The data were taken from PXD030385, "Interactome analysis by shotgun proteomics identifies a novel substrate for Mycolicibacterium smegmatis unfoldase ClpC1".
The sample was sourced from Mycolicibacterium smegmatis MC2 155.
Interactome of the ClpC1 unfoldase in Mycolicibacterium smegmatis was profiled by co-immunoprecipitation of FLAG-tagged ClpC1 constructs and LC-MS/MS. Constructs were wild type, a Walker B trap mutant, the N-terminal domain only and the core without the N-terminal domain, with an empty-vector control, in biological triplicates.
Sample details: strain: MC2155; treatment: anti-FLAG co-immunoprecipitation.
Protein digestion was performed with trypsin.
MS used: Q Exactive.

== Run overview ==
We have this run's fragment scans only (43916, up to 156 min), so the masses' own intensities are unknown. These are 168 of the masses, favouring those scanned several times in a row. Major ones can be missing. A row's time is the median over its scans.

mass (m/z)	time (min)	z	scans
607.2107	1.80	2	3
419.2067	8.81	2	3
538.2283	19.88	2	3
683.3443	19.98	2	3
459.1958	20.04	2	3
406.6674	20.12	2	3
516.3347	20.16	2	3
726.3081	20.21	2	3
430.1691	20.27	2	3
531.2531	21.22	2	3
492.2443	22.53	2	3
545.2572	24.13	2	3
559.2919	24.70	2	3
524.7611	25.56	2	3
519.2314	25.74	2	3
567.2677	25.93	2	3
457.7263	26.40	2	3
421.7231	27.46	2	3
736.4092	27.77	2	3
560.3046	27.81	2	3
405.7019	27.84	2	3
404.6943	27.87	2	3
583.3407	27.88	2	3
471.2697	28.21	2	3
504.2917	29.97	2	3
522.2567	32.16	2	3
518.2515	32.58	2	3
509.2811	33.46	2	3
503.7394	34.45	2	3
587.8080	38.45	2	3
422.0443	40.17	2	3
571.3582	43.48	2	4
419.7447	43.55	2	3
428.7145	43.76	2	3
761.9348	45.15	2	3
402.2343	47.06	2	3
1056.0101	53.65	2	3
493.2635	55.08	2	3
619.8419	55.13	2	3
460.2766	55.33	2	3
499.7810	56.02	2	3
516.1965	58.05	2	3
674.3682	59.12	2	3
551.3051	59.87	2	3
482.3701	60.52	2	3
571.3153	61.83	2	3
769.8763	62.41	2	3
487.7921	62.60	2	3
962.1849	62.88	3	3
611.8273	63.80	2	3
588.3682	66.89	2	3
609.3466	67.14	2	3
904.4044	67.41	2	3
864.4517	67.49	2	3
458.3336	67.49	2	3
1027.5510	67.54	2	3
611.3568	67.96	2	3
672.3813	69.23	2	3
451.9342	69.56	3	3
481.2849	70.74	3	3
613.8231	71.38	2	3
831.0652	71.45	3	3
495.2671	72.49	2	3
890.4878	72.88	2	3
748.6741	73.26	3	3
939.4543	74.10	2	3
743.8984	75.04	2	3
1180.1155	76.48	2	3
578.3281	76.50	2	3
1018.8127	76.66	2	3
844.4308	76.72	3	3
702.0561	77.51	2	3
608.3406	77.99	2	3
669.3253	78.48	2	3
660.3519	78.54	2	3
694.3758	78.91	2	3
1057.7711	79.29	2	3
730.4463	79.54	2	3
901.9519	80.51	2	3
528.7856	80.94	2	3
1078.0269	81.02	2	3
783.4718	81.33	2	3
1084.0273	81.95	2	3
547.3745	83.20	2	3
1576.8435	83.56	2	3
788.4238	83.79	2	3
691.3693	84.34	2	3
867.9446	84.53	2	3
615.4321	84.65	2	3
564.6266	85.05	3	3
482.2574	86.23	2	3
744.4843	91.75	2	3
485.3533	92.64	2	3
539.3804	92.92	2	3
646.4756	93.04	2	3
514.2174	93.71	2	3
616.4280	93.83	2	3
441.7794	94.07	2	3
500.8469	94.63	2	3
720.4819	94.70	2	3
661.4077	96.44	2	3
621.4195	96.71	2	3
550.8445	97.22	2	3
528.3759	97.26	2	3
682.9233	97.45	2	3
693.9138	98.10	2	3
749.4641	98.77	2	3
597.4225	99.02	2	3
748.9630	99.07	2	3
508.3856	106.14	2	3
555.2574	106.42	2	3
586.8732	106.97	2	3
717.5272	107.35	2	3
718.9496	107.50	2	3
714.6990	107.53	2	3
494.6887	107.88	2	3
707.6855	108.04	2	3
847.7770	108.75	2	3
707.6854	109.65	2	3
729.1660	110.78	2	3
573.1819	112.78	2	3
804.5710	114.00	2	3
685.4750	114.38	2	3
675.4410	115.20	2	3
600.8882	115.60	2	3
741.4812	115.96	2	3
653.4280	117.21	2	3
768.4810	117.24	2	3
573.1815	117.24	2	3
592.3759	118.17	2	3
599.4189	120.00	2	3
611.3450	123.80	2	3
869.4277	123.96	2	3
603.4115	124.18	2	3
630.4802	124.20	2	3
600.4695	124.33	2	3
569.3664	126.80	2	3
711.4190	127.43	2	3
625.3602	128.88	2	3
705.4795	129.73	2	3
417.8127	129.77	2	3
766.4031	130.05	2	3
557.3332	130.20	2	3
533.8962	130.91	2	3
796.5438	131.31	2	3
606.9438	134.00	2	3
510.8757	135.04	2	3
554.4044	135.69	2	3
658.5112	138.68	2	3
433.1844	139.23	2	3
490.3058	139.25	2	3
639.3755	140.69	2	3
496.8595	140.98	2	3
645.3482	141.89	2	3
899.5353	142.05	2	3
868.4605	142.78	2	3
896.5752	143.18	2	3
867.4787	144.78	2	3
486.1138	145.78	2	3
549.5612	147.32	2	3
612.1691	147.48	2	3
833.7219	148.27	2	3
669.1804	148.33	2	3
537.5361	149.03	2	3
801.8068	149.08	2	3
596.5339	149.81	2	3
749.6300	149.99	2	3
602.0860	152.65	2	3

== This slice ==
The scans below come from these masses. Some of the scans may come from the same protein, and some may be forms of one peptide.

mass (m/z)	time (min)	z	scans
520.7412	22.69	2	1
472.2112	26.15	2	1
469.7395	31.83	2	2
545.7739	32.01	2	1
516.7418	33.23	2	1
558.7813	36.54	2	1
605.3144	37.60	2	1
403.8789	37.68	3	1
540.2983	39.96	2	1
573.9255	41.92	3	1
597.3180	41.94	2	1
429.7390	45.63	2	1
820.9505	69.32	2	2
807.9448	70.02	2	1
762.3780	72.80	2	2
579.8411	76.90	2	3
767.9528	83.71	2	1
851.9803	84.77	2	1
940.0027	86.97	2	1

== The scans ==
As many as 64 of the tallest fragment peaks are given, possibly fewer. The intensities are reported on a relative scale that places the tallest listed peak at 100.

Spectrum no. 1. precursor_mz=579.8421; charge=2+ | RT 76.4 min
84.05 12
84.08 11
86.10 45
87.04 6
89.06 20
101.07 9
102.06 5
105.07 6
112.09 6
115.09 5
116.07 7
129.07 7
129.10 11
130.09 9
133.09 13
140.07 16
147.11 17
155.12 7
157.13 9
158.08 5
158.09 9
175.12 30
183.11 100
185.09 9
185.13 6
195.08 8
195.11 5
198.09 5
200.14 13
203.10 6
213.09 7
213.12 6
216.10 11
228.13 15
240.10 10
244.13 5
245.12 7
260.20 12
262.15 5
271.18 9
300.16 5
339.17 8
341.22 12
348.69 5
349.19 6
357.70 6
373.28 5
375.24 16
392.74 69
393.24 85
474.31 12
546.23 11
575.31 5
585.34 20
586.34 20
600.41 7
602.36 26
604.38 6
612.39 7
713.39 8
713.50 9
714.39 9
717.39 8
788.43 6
Peptide call: ETSQLNLILK (90%)
Source protein: Translation initiation factor IF-2 (infB, I7FJV9)
Identified fragments:
ion	m/z
immonium E-H2O	84.05
immonium K-NH3	84.08
immonium L/I	86.10
immonium Q	101.07
a1	102.06
y1-H2O	129.10
y1-NH3	130.09
y1	147.11
a2	203.10
b2-H2O	213.09
y2	260.20
y3	373.28
y5	600.41
y6	713.50

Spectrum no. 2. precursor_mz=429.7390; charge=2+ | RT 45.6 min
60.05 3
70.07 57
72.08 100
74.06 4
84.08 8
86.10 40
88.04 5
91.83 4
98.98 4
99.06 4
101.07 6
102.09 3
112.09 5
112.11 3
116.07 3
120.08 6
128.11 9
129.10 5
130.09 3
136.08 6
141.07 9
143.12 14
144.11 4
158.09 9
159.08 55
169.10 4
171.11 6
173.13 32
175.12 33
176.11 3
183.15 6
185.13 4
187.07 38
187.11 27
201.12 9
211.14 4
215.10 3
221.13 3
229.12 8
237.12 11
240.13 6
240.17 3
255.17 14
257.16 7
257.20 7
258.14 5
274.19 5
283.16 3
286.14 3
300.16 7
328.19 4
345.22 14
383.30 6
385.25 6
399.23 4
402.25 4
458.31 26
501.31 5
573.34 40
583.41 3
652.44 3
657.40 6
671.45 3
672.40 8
Peptide call: DAVDLAVR (99%)
Source protein: Glycerol-3-phosphate dehydrogenase (MSMEG_6761, A0R730)
Identified fragments:
ion	m/z
immonium V	72.08
immonium L/I	86.10
a1	88.04
immonium R-NH3	112.09
int AV-CO	143.12
y1-NH3	158.09
a2	159.08
int AV	171.11
y1	175.12
int LA	185.13
b2	187.07
int VD-CO	187.11
int DL-CO	201.12
int VD	215.10
int DL	229.12
y2-NH3	257.16
a3	258.14
y2	274.19
b3	286.14
int DLA	300.16
y3	345.22
int AVDL	399.23
y4	458.31
y5	573.34
y6	672.40

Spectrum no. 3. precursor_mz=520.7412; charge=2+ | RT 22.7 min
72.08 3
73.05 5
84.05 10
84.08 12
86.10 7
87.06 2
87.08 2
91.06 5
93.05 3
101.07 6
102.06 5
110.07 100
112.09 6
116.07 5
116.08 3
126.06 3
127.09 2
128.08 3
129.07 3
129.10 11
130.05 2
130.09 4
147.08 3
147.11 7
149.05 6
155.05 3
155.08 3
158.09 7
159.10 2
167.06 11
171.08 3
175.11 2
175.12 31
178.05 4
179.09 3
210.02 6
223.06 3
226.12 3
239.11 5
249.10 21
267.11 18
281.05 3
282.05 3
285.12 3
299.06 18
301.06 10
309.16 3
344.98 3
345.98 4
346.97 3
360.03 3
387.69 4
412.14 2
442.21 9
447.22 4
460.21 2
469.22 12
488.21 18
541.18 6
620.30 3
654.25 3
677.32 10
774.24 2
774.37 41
Peptide call: [+42.0106]-SHPGATASDR (99%)
Source protein: NADH:ubiquinone reductase (non-electrogenic) (ndh, A0QYD6)
Identified fragments:
ion	m/z
int GA-CO	101.07
a1	102.06
immonium H	110.07
immonium R-NH3	112.09
int PG-CO	127.09
int GA	129.07
b1	130.05
int PG	155.08
y1-NH3	158.09
y1	175.12
int PGA	226.12
a2	239.11
b2-H2O	249.10
b2	267.11
y8^2	387.69
y9-H2O^2	447.22
y6	620.30
y7	677.32
y8	774.37

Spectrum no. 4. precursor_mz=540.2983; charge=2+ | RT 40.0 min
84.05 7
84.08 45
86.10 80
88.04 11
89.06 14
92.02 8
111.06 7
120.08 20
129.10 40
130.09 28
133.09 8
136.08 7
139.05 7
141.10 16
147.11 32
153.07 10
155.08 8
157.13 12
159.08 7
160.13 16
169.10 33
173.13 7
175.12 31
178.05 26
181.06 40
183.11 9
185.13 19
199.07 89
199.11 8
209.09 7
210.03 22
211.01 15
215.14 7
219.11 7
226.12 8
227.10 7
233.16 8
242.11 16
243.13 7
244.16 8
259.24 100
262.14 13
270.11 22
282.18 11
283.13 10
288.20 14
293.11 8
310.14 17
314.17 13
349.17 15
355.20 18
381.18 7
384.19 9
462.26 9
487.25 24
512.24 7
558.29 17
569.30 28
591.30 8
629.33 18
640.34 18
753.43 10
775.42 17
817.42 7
Peptide call: SAPAIAPAPER (99%)
Source protein: ABC transporter (MSMEI_5511, I7GEL2)
Identified fragments:
ion	m/z
immonium E-H2O	84.05
immonium L/I	86.10
b2	159.08
y1	175.12
y3-NH3	384.19
y5	569.30
y6	640.34
y7	753.43

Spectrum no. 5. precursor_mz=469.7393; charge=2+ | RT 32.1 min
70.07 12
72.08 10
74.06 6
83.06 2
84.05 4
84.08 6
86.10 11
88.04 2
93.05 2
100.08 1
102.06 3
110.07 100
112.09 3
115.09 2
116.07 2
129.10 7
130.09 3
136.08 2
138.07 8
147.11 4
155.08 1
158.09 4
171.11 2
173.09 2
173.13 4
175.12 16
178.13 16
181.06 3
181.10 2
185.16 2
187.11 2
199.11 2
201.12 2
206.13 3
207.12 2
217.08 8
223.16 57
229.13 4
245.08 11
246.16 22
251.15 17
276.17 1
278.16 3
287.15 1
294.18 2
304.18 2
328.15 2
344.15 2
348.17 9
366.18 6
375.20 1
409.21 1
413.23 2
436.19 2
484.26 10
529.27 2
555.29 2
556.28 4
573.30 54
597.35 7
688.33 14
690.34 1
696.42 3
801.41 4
Peptide call: HIDPTEAR (99%)
Source protein: NADH:ubiquinone reductase (non-electrogenic) (ndh, A0QYD6)
Identified fragments:
ion	m/z
immonium P	70.07
immonium T	74.06
immonium E-H2O	84.05
immonium L/I	86.10
immonium D	88.04
immonium E	102.06
immonium H	110.07
immonium R-NH3	112.09
y1-NH3	158.09
int PT-CO	171.11
y1	175.12
int PT-H2O	181.10
int PT	199.11
a2	223.16
y2-NH3	229.13
y2	246.16
b2	251.15
y5^2	287.15
int PTE	328.15
b3-H2O	348.17
b3	366.18
y3	375.20
y5-H2O	555.29
y5-NH3	556.28
y5	573.30
y6	688.33
y7	801.41

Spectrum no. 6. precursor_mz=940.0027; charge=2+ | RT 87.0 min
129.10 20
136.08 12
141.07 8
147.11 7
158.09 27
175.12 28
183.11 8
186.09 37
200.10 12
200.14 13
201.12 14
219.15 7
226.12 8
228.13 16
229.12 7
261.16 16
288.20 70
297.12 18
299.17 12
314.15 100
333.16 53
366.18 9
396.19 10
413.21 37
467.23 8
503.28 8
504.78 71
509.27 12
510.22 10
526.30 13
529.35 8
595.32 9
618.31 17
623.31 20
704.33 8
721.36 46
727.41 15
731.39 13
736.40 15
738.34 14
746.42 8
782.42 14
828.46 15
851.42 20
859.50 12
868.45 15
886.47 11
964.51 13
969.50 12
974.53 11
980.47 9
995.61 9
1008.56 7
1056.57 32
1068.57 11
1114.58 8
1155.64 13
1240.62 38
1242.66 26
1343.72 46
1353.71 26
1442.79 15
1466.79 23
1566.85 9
Peptide call: NAQVLLGDVTHIDLENK (99%)
Source protein: NADH:ubiquinone reductase (non-electrogenic) (ndh, A0QYD6)
Identified fragments:
ion	m/z
y1-H2O	129.10
y1	147.11
a2	158.09
b2	186.09
y2	261.16
b3-NH3	297.12
int AQV	299.17
b3	314.15
int HID	366.18
b4-NH3	396.19
b4	413.21
int THID	467.23
y4	503.28
b5-NH3	509.27
b5	526.30
y5	618.31
y6	731.39
b14-H2O^2	736.40
y7-NH3	851.42
y7	868.45
y8	969.50
y9	1068.57
y11	1240.62
y12	1353.71
y13	1466.79

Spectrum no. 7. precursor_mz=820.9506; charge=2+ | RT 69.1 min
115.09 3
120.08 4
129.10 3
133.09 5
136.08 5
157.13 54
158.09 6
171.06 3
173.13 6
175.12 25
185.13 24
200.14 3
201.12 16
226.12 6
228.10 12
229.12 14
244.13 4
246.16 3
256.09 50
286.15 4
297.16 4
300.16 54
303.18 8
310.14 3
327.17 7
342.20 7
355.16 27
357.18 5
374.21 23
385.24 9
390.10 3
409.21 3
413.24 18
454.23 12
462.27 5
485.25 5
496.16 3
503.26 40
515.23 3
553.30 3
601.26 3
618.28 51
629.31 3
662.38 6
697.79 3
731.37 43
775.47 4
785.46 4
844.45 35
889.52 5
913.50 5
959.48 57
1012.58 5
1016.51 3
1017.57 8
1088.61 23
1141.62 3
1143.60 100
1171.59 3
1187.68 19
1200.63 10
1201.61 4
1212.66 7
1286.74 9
Peptide call: [+26.0157]-DNVVVAQNLTVSSLR (75%)
Source protein: Translation initiation factor IF-2 (infB, I7FJV9), if the peptide is right
Identified fragments:
ion	m/z
y1-NH3	158.09
y1	175.12
a2	228.10
b2	256.09
a3	327.17
b3	355.16
b4	454.23
y4	462.27
b5	553.30
y6	662.38
y7	775.47
y8	889.52
y9	1017.57
y10	1088.61
y11	1187.68
y12	1286.74

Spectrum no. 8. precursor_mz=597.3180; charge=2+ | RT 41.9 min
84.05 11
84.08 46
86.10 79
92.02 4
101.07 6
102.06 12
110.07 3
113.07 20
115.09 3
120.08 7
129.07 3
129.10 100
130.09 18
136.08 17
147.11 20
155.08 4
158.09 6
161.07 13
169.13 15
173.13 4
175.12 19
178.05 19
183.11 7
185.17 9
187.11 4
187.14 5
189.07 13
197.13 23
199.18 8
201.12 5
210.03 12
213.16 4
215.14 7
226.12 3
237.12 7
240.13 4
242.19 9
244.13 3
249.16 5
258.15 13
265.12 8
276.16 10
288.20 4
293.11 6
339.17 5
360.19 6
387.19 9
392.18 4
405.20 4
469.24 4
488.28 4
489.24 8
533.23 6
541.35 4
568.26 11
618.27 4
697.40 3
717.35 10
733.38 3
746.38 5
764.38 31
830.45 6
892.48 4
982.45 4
Peptide call: GMLKPVYEEK (99%)
Source protein: Translation initiation factor IF-2 (infB, I7FJV9)
Identified fragments:
ion	m/z
immonium E-H2O	84.05
immonium K-NH3	84.08
immonium L/I	86.10
immonium E	102.06
y1-H2O	129.10
y1-NH3	130.09
immonium Y	136.08
y1	147.11
a2	161.07
b2	189.07
y2-H2O	258.15
y2	276.16
int PVY	360.19
y3-H2O	387.19
int VYE	392.18
y3	405.20
int PVYE	489.24
y4	568.26
int PVYEE	618.27
y6-H2O	746.38
y6	764.38
y7	892.48

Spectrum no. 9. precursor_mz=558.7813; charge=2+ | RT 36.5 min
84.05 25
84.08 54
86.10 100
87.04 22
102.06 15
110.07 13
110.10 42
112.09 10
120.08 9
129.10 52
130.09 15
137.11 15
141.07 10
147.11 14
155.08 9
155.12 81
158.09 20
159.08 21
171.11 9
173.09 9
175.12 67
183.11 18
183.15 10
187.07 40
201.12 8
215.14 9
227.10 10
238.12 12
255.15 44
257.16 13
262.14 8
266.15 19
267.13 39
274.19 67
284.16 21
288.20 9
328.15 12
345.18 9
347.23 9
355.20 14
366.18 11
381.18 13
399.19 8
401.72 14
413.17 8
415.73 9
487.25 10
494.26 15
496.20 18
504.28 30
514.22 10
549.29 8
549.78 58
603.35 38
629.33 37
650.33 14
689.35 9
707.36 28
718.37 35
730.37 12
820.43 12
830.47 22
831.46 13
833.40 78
Peptide call: [+26.0157]-EKDDVTEVR (80%)
Source protein: Translation initiation factor IF-2 (infB, I7FJV9), if the peptide is right
Identified fragments:
ion	m/z
immonium E-H2O	84.05
immonium K-NH3	84.08
immonium E	102.06
immonium R-NH3	112.09
y1-NH3	158.09
y1	175.12
y2-NH3	257.16
b2-H2O	266.15
b2-NH3	267.13
y2	274.19
b2	284.16
b3-H2O	381.18
b3	399.19
y4-NH3	487.25
b4-H2O	496.20
y4	504.28
b4	514.22
precursor-H2O^2	549.78
y5	603.35
y6	718.37
y7	833.40

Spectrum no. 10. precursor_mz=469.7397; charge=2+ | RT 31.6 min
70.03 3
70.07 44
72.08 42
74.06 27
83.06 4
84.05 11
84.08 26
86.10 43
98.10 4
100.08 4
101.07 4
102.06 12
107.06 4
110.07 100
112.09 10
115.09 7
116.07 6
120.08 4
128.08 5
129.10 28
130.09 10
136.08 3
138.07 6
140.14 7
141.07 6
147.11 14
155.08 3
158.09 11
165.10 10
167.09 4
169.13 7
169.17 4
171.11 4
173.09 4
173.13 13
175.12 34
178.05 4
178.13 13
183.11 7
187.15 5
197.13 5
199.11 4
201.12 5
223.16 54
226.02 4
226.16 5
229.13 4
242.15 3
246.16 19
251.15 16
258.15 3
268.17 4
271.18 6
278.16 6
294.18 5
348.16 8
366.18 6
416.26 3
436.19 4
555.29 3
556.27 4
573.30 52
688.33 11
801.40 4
The same precursor as scan 5. Shared peaks include scan 5's b2, b3, y1, y2, y5, y6 and y7.
Peptide call: HIDPTEAR (99%)
Source protein: NADH:ubiquinone reductase (non-electrogenic) (ndh, A0QYD6)
Identified fragments:
ion	m/z
immonium P	70.07
immonium T	74.06
immonium E-H2O	84.05
immonium L/I	86.10
immonium E	102.06
immonium H	110.07
immonium R-NH3	112.09
y1-NH3	158.09
int PT-CO	171.11
y1	175.12
int PT	199.11
a2	223.16
y2-NH3	229.13
y2	246.16
b2	251.15
b3-H2O	348.16
b3	366.18
y5-H2O	555.29
y5-NH3	556.27
y5	573.30
y6	688.33
y7	801.40

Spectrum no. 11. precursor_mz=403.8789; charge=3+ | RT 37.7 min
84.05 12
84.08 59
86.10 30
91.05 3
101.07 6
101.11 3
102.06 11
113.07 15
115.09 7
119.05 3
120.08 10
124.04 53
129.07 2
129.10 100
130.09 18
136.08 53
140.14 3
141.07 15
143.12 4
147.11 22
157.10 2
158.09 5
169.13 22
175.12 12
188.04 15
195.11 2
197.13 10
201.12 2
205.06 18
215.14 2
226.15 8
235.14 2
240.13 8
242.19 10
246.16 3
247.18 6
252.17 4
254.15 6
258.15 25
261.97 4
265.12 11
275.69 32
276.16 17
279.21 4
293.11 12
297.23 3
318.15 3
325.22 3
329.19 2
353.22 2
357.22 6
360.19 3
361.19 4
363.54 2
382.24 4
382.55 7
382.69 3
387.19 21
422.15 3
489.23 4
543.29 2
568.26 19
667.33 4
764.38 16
Against scan 8, the neutral mass is about 15.99 Da heavier. Shared peaks include that scan's y1, y2, y4 and y6. Shifted by that mass: that scan's b2 to 205.06.
Peptide call: GM[+15.9949]LKPVYEEK (99%)
Source protein: Translation initiation factor IF-2 (infB, I7FJV9)
Identified fragments:
ion	m/z
immonium E-H2O	84.05
immonium K-NH3	84.08
immonium L/I	86.10
immonium K	101.11
immonium E	102.06
y1-H2O	129.10
y1-NH3	130.09
immonium Y	136.08
b2-CH4SO	141.07
y1	147.11
b2	205.06
b3-CH4SO	254.15
y2-H2O	258.15
y2	276.16
b3	318.15
int KPV	325.22
int PVY	360.19
b4-CH4SO	382.24
precursor-CH4SO^3	382.55
y6^2	382.69
y3-H2O	387.19
int YEE	422.15
int PVYE	489.23
b5	543.29
y4	568.26
y5	667.33
y6	764.38

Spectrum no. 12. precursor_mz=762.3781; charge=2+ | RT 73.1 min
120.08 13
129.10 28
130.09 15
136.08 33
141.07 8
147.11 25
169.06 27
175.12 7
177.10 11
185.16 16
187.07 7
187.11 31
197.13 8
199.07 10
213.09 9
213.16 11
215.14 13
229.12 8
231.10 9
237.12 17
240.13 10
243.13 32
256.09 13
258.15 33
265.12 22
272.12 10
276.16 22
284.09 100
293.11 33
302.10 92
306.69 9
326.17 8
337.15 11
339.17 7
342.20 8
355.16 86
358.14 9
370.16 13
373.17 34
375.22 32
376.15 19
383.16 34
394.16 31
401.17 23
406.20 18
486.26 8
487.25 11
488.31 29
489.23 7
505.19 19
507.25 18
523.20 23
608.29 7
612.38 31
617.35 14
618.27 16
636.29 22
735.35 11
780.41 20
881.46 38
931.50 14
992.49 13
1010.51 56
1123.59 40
Peptide call: EGDVIETYELVEK (99%)
Source protein: Translation initiation factor IF-2 (infB, I7FJV9)
Identified fragments:
ion	m/z
y1-H2O	129.10
y1-NH3	130.09
immonium Y	136.08
y1	147.11
b2-H2O	169.06
int VI-CO	185.16
b2	187.07
int ET-H2O	213.09
int VI	213.16
int IE-CO	215.14
int VE	229.12
int ET	231.10
int TY-CO	237.12
int IE	243.13
y2-H2O	258.15
int TY	265.12
int GDV	272.12
y2	276.16
b3-H2O	284.09
int YE	293.11
b3	302.10
int VIE	342.20
a4	373.17
y3	375.22
int ETY-H2O	376.15
b4-H2O	383.16
int ETY	394.16
b4	401.17
int YEL	406.20
y4	488.31
int IETY	507.25
int ETYE	523.20
y5	617.35
y6	780.41
y7	881.46
y8-H2O	992.49
y8	1010.51
y9	1123.59

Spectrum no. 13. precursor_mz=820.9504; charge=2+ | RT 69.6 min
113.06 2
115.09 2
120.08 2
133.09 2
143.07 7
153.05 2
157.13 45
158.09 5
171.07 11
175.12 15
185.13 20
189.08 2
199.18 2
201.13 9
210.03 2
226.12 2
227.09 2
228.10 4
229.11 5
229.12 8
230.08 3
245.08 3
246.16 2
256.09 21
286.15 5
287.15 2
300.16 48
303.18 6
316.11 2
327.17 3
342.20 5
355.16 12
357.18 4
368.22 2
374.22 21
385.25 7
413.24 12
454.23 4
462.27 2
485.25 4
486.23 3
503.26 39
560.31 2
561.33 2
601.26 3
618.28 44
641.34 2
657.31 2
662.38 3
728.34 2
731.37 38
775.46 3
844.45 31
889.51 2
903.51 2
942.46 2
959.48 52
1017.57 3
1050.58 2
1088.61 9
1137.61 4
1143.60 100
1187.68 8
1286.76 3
Peptide call: [+26.0157]-DNVVVAQNLTVSSLR (35%)
Source protein: Translation initiation factor IF-2 (infB, I7FJV9), if the peptide is right
Identified fragments:
ion	m/z
y1-NH3	158.09
y1	175.12
a2	228.10
b2	256.09
a3	327.17
b3	355.16
b4	454.23
y4	462.27
y6	662.38
y8	889.51
y9	1017.57
y10	1088.61
y11	1187.68

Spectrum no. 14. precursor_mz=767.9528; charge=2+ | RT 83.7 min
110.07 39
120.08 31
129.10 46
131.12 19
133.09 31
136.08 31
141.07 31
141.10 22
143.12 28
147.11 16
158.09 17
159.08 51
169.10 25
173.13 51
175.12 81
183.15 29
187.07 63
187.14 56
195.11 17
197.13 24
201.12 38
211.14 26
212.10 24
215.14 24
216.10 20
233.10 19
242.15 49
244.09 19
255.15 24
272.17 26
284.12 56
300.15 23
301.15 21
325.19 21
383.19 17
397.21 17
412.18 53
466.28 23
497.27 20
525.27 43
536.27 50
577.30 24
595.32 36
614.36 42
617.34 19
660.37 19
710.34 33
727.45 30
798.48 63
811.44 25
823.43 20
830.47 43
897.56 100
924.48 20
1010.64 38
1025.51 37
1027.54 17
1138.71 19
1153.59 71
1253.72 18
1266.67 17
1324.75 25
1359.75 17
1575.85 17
Peptide call: LPADQIVALGALTPR (99%)
Source protein: Alcohol dehydrogenase (MSMEG_2079, A0QU52)
Identified fragments:
ion	m/z
y1-NH3	158.09
y1	175.12
a2	183.15
b2	211.14
int ALG	242.15
y2-NH3	255.15
y2	272.17
int PAD	284.12
b4	397.21
int PADQ	412.18
a5	497.27
b5	525.27
y6	614.36
y7	727.45
y8	798.48
y9	897.56
y10	1010.64
y11	1138.71
y12	1253.72
y13	1324.75

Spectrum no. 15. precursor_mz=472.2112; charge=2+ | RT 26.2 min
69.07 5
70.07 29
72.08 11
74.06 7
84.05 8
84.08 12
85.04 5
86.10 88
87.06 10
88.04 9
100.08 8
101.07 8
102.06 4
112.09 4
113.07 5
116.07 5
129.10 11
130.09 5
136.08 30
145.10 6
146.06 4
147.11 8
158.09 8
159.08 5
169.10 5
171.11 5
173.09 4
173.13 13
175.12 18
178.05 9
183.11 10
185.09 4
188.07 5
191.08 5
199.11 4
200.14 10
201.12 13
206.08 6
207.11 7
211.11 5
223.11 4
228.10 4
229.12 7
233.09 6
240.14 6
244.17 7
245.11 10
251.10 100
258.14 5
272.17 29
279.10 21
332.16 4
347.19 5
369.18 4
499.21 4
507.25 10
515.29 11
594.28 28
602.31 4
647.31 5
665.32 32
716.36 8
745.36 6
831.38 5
Peptide call: DYASGTSSR (99%)
Source protein: Glycerol-3-phosphate dehydrogenase (MSMEG_6761, A0R730)
Identified fragments:
ion	m/z
immonium T	74.06
a1	88.04
immonium R-NH3	112.09
immonium Y	136.08
y1-NH3	158.09
y1	175.12
a2	251.10
b2	279.10
y3-NH3	332.16
y5	507.25
y6	594.28
y7-H2O	647.31
y7	665.32

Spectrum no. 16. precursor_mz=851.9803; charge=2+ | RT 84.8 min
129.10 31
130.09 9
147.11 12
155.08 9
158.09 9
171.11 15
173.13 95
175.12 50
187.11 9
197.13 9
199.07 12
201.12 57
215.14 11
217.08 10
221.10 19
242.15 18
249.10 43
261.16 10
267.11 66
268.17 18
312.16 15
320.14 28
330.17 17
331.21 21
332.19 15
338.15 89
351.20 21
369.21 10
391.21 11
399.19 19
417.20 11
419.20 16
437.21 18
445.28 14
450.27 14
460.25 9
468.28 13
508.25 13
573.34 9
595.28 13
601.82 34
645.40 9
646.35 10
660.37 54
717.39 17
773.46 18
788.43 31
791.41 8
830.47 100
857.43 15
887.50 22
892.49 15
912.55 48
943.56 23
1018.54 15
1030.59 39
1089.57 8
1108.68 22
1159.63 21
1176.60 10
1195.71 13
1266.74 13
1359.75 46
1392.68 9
Peptide call: EHAVASPVPGLTVIAGGK (99%)
Source protein: Glycerol-3-phosphate dehydrogenase (MSMEG_6761, A0R730)
Identified fragments:
ion	m/z
y1-H2O	129.10
y1-NH3	130.09
y1	147.11
y2-NH3	187.11
int AVA	242.15
b2-H2O	249.10
y3	261.16
b2	267.11
int PGL	268.17
b3-H2O	320.14
y4	332.19
b3	338.15
int PVPG	351.20
int PGLT	369.21
b4-H2O	419.20
b4	437.21
y5	445.28
int PGLTV	468.28
b5	508.25
b6	595.28
y7	645.40
b8	791.41
y10	912.55
y12	1108.68
y13	1195.71
y14	1266.74

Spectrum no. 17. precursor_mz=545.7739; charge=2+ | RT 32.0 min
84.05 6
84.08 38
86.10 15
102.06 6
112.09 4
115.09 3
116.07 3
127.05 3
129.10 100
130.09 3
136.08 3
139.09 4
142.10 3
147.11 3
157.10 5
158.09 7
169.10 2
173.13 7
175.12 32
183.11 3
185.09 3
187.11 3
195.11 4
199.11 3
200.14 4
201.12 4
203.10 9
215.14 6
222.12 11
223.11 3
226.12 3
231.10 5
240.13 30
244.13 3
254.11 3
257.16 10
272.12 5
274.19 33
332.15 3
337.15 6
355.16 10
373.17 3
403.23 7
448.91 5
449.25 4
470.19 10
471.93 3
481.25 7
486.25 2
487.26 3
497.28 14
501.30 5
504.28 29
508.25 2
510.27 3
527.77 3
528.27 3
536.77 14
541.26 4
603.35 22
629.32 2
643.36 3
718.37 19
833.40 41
Peptide call: EKDDVTEVR (99%)
Source protein: Translation initiation factor IF-2 (infB, I7FJV9)
Identified fragments:
ion	m/z
immonium E-H2O	84.05
immonium K-NH3	84.08
a1	102.06
immonium R-NH3	112.09
y1-NH3	158.09
int VT-CO	173.13
y1	175.12
int VT-H2O	183.11
int VT	201.12
int TE-CO	203.10
int TE	231.10
b2-H2O	240.13
y4-NH3^2	244.13
y2-NH3	257.16
y2	274.19
b3-H2O	355.16
b3	373.17
y3	403.23
b4-H2O	470.19
y8^2	481.25
y4-NH3	487.26
y4	504.28
precursor-H2O^2	536.77
y5	603.35
y6	718.37
y7	833.40

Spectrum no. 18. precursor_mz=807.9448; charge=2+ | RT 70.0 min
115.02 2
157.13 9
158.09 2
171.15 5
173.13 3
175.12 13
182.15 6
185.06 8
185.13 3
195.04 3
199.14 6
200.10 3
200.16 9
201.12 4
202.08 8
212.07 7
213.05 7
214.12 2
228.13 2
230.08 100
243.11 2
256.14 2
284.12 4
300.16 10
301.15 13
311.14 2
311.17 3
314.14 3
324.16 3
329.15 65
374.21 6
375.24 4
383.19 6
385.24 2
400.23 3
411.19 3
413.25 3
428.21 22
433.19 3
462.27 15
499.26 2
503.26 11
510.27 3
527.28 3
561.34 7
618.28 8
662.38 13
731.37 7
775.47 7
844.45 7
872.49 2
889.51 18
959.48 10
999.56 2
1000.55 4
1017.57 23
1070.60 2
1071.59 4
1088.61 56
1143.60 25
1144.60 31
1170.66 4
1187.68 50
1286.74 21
Peptide call: DNVVVAQNLTVSSLR (99%)
Source protein: Translation initiation factor IF-2 (infB, I7FJV9)
Identified fragments:
ion	m/z
y1-NH3	158.09
int VV-CO	171.15
int TV-CO	173.13
y1	175.12
int VV	199.14
int AQ	200.10
int TV	201.12
a2	202.08
b2-H2O	212.07
b2-NH3	213.05
int NV	214.12
int NL	228.13
b2	230.08
int QN	243.11
a3	301.15
b3-H2O	311.14
b3	329.15
y3	375.24
b4-NH3	411.19
b4	428.21
y4	462.27
b5	527.28
y5	561.34
y6	662.38
y7	775.47
y8-NH3	872.49
y8	889.51
y9-H2O	999.56
y9-NH3	1000.55
y9	1017.57
y10-H2O	1070.60
y10-NH3	1071.59
y10	1088.61
y11-NH3	1170.66
y11	1187.68
y12	1286.74

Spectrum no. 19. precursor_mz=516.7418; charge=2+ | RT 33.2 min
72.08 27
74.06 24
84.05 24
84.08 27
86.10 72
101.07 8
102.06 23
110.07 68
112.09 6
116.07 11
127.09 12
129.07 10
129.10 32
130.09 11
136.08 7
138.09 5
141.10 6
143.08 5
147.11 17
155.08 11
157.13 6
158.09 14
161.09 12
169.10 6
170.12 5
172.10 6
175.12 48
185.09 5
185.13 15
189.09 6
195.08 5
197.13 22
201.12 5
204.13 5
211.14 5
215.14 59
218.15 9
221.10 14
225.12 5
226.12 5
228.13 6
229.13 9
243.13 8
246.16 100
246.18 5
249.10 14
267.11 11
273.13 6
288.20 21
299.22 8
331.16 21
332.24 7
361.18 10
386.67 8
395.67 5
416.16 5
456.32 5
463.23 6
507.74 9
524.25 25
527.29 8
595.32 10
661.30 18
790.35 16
Peptide call: EIEHYDAR (99%)
Source protein: Glycerol-3-phosphate dehydrogenase (MSMEG_6761, A0R730)
Identified fragments:
ion	m/z
immonium E-H2O	84.05
immonium L/I	86.10
a1	102.06
immonium H	110.07
immonium R-NH3	112.09
immonium Y	136.08
y1-NH3	158.09
y1	175.12
a2	215.14
b2-H2O	225.12
y2-NH3	229.13
b2	243.13
y2	246.16
int EH-H2O	249.10
int EH	267.11
y5^2	331.16
y3	361.18
y6-H2O^2	386.67
y6^2	395.67
int HYD	416.16
precursor-H2O^2	507.74
y4	524.25
y5	661.30
y6	790.35

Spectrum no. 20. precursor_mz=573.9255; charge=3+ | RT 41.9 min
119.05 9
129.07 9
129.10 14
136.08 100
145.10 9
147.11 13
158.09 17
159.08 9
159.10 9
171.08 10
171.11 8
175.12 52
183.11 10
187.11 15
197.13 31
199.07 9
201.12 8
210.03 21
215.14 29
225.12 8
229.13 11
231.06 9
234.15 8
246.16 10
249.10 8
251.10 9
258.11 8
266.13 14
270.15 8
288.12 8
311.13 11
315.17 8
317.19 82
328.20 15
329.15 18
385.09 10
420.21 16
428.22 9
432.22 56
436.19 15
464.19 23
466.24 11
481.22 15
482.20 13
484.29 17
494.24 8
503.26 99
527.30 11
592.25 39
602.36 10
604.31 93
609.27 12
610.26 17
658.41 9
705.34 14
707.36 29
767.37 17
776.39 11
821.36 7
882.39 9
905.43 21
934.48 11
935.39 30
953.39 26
Peptide call: ESQHQLDDYTADAAR (99%)
Source protein: Glycerol-3-phosphate dehydrogenase (MSMEG_6761, A0R730)
Identified fragments:
ion	m/z
immonium Y	136.08
y1-NH3	158.09
y3^2	159.10
y1	175.12
b2-H2O	199.07
y2-NH3	229.13
int DD	231.06
y2	246.16
int ADA	258.11
int QH	266.13
int TAD	288.12
y3	317.19
int ADAA	329.15
y4	432.22
b4-H2O	464.19
int SQHQ	481.22
b4	482.20
int HQLD	494.24
y5	503.26
b5-H2O	592.25
y6	604.31
b10^2	609.27
b5	610.26
b6-H2O	705.34
y7	767.37
y8	882.39
b8-H2O	935.39
b8	953.39

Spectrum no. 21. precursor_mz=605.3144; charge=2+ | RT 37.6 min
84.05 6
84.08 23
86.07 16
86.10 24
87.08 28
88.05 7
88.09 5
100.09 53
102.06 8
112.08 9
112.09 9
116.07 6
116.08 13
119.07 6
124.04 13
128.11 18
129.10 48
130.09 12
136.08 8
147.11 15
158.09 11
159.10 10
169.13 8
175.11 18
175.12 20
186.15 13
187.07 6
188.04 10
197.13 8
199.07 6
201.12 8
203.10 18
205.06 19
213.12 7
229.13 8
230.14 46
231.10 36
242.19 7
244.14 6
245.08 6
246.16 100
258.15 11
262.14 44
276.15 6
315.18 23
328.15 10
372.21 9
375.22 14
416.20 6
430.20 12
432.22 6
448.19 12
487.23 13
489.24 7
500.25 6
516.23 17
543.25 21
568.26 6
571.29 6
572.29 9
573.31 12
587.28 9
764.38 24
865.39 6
The same neutral mass as scan 11, in a different charge state and at about the same time. Recurring here: that scan's b2, y1, y2, y4 and y6.
Peptide call: GM[+15.9949]LKPVYEEK (90%)
Source protein: Translation initiation factor IF-2 (infB, I7FJV9)
Identified fragments:
ion	m/z
immonium E-H2O	84.05
immonium K-NH3	84.08
immonium L/I	86.10
immonium E	102.06
y1-H2O	129.10
y1-NH3	130.09
immonium Y	136.08
y1	147.11
b2	205.06
y2-H2O	258.15
y2	276.15
y4	568.26
precursor-CH4SO^2	573.31
y6	764.38

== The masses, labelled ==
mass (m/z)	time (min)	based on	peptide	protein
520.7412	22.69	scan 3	[+42.0106]-SHPGATASDR	ndh
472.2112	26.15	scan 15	DYASGTSSR	Glycerol-3-phosphate dehydrogenase (A0R730)
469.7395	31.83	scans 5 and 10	HIDPTEAR	ndh
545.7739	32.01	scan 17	EKDDVTEVR	infB
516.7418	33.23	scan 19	EIEHYDAR	Glycerol-3-phosphate dehydrogenase (A0R730)
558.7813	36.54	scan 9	[+26.0157]-EKDDVTEVR (uncertain)	infB, if the peptide is right
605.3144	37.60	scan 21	GM[+15.9949]LKPVYEEK	infB
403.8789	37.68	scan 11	GM[+15.9949]LKPVYEEK	infB
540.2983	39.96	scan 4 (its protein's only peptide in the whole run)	SAPAIAPAPER	ABC transporter (I7GEL2) (rests on one peptide)
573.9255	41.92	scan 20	ESQHQLDDYTADAAR	Glycerol-3-phosphate dehydrogenase (A0R730)
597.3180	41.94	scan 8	GMLKPVYEEK	infB
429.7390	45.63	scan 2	DAVDLAVR	Glycerol-3-phosphate dehydrogenase (A0R730)
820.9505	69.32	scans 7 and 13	[+26.0157]-DNVVVAQNLTVSSLR (uncertain)	infB, if the peptide is right
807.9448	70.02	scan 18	DNVVVAQNLTVSSLR	infB
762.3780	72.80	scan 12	EGDVIETYELVEK	infB
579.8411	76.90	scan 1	ETSQLNLILK	infB
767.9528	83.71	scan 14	LPADQIVALGALTPR	Alcohol dehydrogenase (A0QU52)
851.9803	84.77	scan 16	EHAVASPVPGLTVIAGGK	Glycerol-3-phosphate dehydrogenase (A0R730)
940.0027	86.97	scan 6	NAQVLLGDVTHIDLENK	ndh

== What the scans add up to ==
- Scans 1, 8, 11, 12, 17, 18 and 21: 5 peptides of Translation initiation factor IF-2 (infB, I7FJV9). These scans cover residues 730-739, 830-839, 879-893, 895-903 and 919-931 of its 934 residues. Scans 7, 9 and 13 may belong here too.
- Scans 2, 15, 16, 19 and 20: 5 peptides of Glycerol-3-phosphate dehydrogenase (MSMEG_6761, A0R730). These scans cover residues 57-65, 358-375, 385-392, 529-536 and 542-556 of its 568 residues.
- Scans 3, 5, 6 and 10: 3 peptides of NADH:ubiquinone reductase (non-electrogenic) (ndh, A0QYD6). These scans cover residues 2-11, 78-94 and 200-207 of its 457 residues.